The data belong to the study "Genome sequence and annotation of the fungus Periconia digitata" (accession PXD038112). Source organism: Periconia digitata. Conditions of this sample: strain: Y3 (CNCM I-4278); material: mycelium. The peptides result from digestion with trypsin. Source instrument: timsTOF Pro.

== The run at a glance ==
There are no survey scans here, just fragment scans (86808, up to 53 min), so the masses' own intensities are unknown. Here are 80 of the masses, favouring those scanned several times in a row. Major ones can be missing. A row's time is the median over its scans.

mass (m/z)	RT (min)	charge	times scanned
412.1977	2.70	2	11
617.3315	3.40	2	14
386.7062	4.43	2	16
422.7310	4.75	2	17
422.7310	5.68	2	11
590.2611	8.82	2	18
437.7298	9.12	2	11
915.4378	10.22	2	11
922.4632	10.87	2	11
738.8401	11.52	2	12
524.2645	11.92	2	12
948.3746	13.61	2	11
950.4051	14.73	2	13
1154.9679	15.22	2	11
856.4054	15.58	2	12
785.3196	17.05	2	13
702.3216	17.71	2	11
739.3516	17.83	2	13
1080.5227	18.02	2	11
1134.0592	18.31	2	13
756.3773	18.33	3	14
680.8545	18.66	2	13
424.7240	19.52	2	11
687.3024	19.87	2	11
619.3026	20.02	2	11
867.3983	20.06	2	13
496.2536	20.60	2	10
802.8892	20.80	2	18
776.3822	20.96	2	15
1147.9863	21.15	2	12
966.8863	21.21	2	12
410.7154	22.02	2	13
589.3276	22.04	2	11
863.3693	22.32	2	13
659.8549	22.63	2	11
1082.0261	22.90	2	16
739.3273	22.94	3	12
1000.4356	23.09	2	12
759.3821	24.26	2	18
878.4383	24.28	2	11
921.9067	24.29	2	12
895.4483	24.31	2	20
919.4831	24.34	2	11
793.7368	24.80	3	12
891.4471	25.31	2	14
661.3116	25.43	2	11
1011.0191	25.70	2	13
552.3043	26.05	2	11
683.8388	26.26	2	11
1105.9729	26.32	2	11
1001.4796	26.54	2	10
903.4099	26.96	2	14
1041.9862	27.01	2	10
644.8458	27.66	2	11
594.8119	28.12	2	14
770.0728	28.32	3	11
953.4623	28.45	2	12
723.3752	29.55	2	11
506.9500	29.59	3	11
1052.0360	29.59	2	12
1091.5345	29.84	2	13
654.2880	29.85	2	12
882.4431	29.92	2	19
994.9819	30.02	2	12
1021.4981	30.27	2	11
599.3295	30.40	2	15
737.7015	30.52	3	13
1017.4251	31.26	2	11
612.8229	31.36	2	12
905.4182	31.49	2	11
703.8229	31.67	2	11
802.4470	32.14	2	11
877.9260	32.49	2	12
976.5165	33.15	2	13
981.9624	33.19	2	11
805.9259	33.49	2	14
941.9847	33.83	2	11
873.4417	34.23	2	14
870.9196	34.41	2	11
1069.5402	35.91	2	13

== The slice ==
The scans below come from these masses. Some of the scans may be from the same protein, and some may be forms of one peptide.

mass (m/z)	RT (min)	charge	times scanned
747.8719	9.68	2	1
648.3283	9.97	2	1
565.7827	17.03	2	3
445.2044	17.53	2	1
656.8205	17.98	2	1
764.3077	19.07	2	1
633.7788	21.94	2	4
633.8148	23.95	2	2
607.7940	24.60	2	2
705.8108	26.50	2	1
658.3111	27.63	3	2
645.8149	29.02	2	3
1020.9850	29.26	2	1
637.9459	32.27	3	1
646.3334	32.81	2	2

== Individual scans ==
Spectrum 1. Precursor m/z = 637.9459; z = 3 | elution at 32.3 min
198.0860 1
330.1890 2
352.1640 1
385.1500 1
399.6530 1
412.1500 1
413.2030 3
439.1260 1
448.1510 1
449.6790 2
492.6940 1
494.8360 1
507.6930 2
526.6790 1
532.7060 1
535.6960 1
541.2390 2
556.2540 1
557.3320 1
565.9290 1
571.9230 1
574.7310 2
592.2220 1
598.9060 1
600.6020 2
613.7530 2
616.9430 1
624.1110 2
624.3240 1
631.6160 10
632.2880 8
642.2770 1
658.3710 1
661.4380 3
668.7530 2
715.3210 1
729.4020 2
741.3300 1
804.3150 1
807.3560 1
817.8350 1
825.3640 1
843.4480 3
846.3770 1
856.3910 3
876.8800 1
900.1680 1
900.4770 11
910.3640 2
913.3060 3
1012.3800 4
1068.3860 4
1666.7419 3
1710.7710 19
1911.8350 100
Explained peaks: none
Best hit: no reliable match

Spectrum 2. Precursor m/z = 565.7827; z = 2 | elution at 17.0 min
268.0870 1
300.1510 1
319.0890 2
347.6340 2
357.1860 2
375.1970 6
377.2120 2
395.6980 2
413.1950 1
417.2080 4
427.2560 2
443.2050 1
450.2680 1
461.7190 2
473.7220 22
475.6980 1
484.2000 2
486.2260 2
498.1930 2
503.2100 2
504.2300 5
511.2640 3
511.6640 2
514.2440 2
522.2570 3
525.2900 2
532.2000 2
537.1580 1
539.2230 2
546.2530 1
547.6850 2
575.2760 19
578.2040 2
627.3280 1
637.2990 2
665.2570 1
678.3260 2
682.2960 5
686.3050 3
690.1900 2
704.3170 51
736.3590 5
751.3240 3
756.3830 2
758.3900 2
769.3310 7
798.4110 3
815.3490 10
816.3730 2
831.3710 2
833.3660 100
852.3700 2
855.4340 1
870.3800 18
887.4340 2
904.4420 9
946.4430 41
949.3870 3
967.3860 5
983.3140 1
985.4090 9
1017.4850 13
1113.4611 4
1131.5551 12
Explained peaks: y(3)-18 (357.1860), y(3) (375.1970), b(4) (427.2560), y(8)^2+ (473.7220), y(4)-18 (486.2260), y(5) (575.2760), b(6) (627.3280), y(6)-18 (686.3050), y(6) (704.3170), b(7) (756.3830), y(7)-18 (815.3490), y(7) (833.3660), y(8) (946.4430), y(9) (1017.4850)
Best hit: LAIEEAEAER
Probability correct: 99%

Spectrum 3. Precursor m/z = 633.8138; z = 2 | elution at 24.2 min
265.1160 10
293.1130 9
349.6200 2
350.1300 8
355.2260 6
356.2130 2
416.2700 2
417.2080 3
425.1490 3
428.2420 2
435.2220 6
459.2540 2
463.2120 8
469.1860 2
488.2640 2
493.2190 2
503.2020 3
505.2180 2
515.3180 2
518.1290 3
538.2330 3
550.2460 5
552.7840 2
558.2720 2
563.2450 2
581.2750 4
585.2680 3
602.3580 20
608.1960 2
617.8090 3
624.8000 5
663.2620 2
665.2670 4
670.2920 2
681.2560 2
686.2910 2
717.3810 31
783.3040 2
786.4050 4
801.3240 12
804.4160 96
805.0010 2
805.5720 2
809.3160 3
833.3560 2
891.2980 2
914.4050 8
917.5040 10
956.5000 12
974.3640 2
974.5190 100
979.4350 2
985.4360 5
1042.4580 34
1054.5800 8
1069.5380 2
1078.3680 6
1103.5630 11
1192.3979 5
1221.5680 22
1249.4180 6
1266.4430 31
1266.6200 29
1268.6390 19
Explained peaks: a(2) (265.1160), b(2) (293.1130), b(3) (350.1300), a(4) (435.2220), y(8)^2+ (459.2540), b(4) (463.2120), y(4) (515.3180), b(5) (550.2460), y(5) (602.3580), precursor-18^2+ (624.8000), b(6) (665.2670), y(6) (717.3810), y(7)-18 (786.4050), y(7) (804.4160), b(8)-18 (833.3560), y(8) (917.5040), y(9)-18 (956.5000), y(9) (974.5190), b(9) (979.4350), y(10) (1103.5630), precursor (1266.6200)
Best hit: YEGLSDSVQLR
Probability correct: 99%

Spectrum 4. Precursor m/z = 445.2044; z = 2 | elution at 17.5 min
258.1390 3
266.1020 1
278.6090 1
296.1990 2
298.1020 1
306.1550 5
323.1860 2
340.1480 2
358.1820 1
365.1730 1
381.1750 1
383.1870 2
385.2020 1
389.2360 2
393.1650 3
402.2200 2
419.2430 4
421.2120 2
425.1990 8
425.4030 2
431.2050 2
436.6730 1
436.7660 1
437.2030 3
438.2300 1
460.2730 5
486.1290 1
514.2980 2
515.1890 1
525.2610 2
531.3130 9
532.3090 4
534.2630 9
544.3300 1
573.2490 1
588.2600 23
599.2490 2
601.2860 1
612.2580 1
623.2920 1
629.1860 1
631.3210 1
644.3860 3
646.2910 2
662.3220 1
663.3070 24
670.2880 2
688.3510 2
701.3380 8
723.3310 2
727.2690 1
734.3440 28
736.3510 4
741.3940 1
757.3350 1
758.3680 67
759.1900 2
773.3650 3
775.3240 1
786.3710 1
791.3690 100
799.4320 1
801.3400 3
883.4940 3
Explained peaks: none
Best hit: unidentified

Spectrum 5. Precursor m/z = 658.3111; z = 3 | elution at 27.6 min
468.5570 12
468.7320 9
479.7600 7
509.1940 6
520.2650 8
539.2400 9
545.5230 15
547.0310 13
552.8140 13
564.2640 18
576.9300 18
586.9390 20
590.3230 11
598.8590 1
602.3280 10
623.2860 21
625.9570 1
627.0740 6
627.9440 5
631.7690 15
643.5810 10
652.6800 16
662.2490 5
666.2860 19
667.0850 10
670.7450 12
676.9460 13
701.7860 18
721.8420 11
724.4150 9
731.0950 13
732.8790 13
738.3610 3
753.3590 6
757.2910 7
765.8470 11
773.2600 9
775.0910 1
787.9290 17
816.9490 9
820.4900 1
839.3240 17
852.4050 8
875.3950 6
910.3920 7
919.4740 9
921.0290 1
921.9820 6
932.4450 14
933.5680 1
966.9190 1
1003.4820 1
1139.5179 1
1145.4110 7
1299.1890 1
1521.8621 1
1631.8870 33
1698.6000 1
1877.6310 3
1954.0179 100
Explained peaks: none
Best hit: unknown

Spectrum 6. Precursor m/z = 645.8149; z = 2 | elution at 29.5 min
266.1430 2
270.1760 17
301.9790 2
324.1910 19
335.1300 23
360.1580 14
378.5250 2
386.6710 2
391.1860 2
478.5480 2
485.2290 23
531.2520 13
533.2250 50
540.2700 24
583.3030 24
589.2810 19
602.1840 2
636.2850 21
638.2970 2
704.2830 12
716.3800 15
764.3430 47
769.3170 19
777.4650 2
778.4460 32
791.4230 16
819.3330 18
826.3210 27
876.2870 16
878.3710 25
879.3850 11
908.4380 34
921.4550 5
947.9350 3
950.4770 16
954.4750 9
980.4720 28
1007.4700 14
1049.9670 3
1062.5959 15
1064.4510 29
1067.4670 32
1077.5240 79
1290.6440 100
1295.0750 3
Explained peaks: none
Best hit: no reliable match

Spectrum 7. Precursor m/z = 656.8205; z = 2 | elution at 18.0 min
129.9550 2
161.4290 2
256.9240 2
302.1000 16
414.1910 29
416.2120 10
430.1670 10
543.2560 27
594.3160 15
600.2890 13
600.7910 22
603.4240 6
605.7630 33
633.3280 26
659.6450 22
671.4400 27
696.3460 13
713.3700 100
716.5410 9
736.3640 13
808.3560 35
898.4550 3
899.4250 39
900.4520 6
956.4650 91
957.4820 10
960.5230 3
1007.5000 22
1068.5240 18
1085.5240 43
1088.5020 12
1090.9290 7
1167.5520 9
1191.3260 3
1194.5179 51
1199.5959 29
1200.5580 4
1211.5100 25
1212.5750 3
Explained peaks: b(4) (414.1910), int(EGWG) (430.1670), y(9)^2+ (543.2560), b(5) (600.2890), y(6)-17 (696.3460), y(6) (713.3700), b(8) (898.4550), y(8) (956.4650), y(9) (1085.5240)
Best hit: INEGWGLQHMK
Probability correct: 40%

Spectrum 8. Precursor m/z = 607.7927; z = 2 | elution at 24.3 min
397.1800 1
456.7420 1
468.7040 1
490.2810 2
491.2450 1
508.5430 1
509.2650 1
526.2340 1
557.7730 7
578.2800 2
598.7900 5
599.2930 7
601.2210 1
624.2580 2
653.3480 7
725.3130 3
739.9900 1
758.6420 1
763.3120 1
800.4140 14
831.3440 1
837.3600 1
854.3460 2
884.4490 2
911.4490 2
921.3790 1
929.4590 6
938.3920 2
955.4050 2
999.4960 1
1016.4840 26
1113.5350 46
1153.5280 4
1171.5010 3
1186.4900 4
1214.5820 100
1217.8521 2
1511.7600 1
Explained peaks: y(4) (490.2810), precursor-18^2+ (598.7900), precursor-17^2+ (599.2930), int(PSEFY) (624.2580), y(5) (653.3480), b(6) (725.3130), y(6) (800.4140), b(7) (854.3460), y(7)-18 (911.4490), y(7) (929.4590), b(8) (955.4050), y(8) (1016.4840), y(9) (1113.5350), precursor (1214.5820)
Best hit: TPSEFYETLK
Probability correct: 99%

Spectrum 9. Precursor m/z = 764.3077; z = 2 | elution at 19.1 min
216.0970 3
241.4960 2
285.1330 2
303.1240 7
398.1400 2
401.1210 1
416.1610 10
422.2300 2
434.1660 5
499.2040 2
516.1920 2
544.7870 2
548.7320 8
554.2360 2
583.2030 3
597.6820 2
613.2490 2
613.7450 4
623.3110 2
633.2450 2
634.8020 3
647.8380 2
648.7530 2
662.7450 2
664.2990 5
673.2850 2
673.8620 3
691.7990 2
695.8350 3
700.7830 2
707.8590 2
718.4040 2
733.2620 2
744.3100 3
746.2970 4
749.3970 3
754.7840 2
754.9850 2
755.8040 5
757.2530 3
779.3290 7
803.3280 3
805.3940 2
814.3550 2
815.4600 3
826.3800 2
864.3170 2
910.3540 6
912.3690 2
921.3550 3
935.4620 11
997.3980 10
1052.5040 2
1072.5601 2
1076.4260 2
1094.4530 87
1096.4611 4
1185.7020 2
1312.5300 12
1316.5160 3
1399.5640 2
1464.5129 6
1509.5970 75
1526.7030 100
Explained peaks: b(2) (216.0970), b(3) (303.1240), b(4)-18 (416.1610), b(4) (434.1660), y(8)^2+ (499.2040), y(10)^2+ (613.2490), y(5) (664.2990), precursor-17^2+ (755.8040), y(6) (779.3290), b(8) (864.3170), y(8) (997.3980), y(9)-18 (1076.4260), y(9) (1094.4530), y(11) (1312.5300), y(12) (1399.5640)
Best hit: QSSMPSMDTMQER
Probability correct: 99%

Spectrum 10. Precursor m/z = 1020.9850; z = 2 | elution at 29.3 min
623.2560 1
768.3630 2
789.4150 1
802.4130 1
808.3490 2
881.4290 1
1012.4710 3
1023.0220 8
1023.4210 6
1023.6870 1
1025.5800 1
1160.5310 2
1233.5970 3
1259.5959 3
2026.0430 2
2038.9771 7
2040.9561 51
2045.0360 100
Explained peaks: b(8) (881.4290), precursor-17^2+ (1012.4710), y(12) (1160.5310), y(13) (1259.5959)
Best hit: LEYYGGVVEGGDGAVAEEVK
Probability correct: 60%

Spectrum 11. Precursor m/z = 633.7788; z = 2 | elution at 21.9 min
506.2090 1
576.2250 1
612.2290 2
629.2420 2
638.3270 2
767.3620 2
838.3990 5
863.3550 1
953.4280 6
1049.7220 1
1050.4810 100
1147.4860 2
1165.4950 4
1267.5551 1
Explained peaks: int(PDAEY) (576.2250), b(6) (629.2420), y(5) (638.3270), y(6) (767.3620), y(7) (838.3990), b(8) (863.3550), y(8) (953.4280), y(9) (1050.4810), y(10)-18 (1147.4860), y(10) (1165.4950)
Best hit: TDPDAEYAAWK
Probability correct: 99%

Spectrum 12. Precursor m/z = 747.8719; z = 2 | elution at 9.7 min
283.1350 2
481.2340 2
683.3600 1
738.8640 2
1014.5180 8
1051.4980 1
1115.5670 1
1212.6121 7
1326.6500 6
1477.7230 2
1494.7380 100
Explained peaks: b(3) (283.1350), b(5) (481.2340), precursor-18^2+ (738.8640), y(10) (1014.5180), y(11) (1115.5670), y(12) (1212.6121), y(13) (1326.6500), precursor (1494.7380)
Best hit: PANPTPSTSPQAAQK
Probability correct: 90%

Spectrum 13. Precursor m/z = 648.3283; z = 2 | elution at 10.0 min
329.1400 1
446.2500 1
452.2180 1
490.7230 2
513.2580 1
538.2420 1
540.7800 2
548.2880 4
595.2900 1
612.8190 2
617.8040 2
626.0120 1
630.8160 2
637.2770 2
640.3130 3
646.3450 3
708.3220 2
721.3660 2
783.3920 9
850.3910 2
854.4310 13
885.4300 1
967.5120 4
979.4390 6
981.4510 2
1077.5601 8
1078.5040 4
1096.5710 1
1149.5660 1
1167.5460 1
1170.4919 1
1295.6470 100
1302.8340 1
Explained peaks: b(3) (329.1400), y(4) (446.2500), b(5) (513.2580), y(10)^2+ (548.2880), y(11)^2+ (612.8190), y(6) (646.3450), b(7) (721.3660), y(7) (783.3920), b(8) (850.3910), y(8) (854.4310), y(9) (967.5120), b(9) (979.4390), y(10)-18 (1077.5601), b(10) (1078.5040), b(11) (1149.5660), precursor (1295.6470)
Best hit: AEQIAHAEEVAK
Probability correct: 99%

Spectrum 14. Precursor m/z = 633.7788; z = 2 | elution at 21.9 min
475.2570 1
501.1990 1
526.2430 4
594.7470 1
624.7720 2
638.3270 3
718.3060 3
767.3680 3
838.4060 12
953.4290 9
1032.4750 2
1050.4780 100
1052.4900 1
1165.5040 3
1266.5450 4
Same precursor as scan 11 and at about the same time. Shared peaks include scan 11's y(5), y(6), y(7), y(8), y(9) and y(10).
Explained peaks: y(4) (475.2570), precursor-18^2+ (624.7720), y(5) (638.3270), y(6) (767.3680), y(7) (838.4060), y(8) (953.4290), y(9)-18 (1032.4750), y(9) (1050.4780), y(10) (1165.5040)
Best hit: TDPDAEYAAWK
Probability correct: 99%

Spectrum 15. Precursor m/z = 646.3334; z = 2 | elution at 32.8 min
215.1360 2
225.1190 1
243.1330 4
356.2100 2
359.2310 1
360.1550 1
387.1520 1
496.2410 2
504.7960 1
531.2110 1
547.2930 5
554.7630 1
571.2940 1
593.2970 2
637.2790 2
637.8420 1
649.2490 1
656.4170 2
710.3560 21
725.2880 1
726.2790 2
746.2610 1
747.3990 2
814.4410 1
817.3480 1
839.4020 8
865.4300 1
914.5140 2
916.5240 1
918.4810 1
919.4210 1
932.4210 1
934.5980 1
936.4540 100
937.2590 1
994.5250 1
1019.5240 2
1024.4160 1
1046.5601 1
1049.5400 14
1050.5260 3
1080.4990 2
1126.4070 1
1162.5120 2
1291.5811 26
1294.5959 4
Explained peaks: a(2) (215.1360), b(2)-18 (225.1190), b(2) (243.1330), b(3) (356.2100), y(4) (547.2930), y(5) (710.3560), y(6) (839.4020), y(7)-17 (919.4210), y(7) (936.4540), y(8) (1049.5400)
Best hit: ELLPEYMQIR
Probability correct: 99%

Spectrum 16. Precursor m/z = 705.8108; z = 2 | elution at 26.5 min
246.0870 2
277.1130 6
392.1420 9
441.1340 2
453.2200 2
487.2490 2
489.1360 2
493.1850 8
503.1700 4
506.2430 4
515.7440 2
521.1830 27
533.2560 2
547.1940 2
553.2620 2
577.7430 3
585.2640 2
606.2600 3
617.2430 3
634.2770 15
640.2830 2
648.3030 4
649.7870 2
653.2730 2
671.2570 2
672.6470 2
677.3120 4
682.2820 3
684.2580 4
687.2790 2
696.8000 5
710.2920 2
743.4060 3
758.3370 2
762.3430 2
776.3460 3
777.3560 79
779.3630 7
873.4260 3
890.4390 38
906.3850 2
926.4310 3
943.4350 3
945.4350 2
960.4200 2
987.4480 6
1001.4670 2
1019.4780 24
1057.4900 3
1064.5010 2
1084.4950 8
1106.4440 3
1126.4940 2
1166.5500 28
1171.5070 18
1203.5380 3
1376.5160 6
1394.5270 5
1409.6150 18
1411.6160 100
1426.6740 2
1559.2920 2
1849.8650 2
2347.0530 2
Explained peaks: b(3) (392.1420), b(4)-18 (503.1700), y(4) (506.2430), b(4) (521.1830), y(11)^2+ (648.3030), precursor-18^2+ (696.8000), b(7)-18 (758.3370), b(7) (776.3460), y(7) (777.3560), y(8) (890.4390), y(9)-18 (1001.4670), y(9) (1019.4780), y(10) (1166.5500)
Best hit: DEFEIAAEETEK
Probability correct: 99%

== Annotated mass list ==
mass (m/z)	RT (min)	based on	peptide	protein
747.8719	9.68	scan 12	PANPTPSTSPQAAQK	Uncharacterized protein (A0A9W4UIJ0)
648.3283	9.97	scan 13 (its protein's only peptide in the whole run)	AEQIAHAEEVAK	Mitochondrial zinc maintenance protein 1, mitochondrial (A0A9W4UQC8) (rests on one peptide)
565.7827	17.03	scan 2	LAIEEAEAER	Micro-fibrillar-associated protein 1 C-terminal domain-containing protein (A0A9W4UA27)
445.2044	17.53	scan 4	unknown	-
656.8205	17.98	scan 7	INEGWGLQHMK (only a guess)	CDP-diacylglycerol--glycerol-3-phosphate 3-phosphatidyltransferase (A0A9W4XIK7), if the peptide is right
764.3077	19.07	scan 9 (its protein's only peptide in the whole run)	QSSMPSMDTMQER	Uncharacterized protein (A0A9W4XPW7) (rests on one peptide)
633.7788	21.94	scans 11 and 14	TDPDAEYAAWK	Micro-fibrillar-associated protein 1 C-terminal domain-containing protein (A0A9W4UA27)
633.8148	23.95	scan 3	YEGLSDSVQLR	CDP-diacylglycerol--glycerol-3-phosphate 3-phosphatidyltransferase (A0A9W4XIK7)
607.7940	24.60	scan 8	TPSEFYETLK	CDP-diacylglycerol--glycerol-3-phosphate 3-phosphatidyltransferase (A0A9W4XIK7)
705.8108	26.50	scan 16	DEFEIAAEETEK	Uncharacterized protein (A0A9W4UIJ0)
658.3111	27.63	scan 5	unknown	-
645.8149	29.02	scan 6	unknown	-
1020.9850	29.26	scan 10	LEYYGGVVEGGDGAVAEEVK (uncertain)	Uncharacterized protein (A0A9W4UIJ0), if the peptide is right
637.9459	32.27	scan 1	unknown	-
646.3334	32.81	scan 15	ELLPEYMQIR	Micro-fibrillar-associated protein 1 C-terminal domain-containing protein (A0A9W4UA27)

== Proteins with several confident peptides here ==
- Scans 2, 11, 14 and 15: 3 peptides of Micro-fibrillar-associated protein 1 C-terminal domain-containing protein (PDIGIT_LOCUS5455, A0A9W4UA27). These scans cover residues 203-213, 225-234 and 309-318 of its 411 residues.
- Scans 3 and 8: 2 peptides of CDP-diacylglycerol--glycerol-3-phosphate 3-phosphatidyltransferase (PDIGIT_LOCUS6327, A0A9W4XIK7). These scans cover residues 79-88 and 408-418 of its 545 residues. Scan 7 may belong here too.
- Scans 12 and 16: 2 peptides of Uncharacterized protein (PDIGIT_LOCUS8722, A0A9W4UIJ0). These scans cover residues 92-106 and 123-134 of its 198 residues. Scan 10 may belong here too.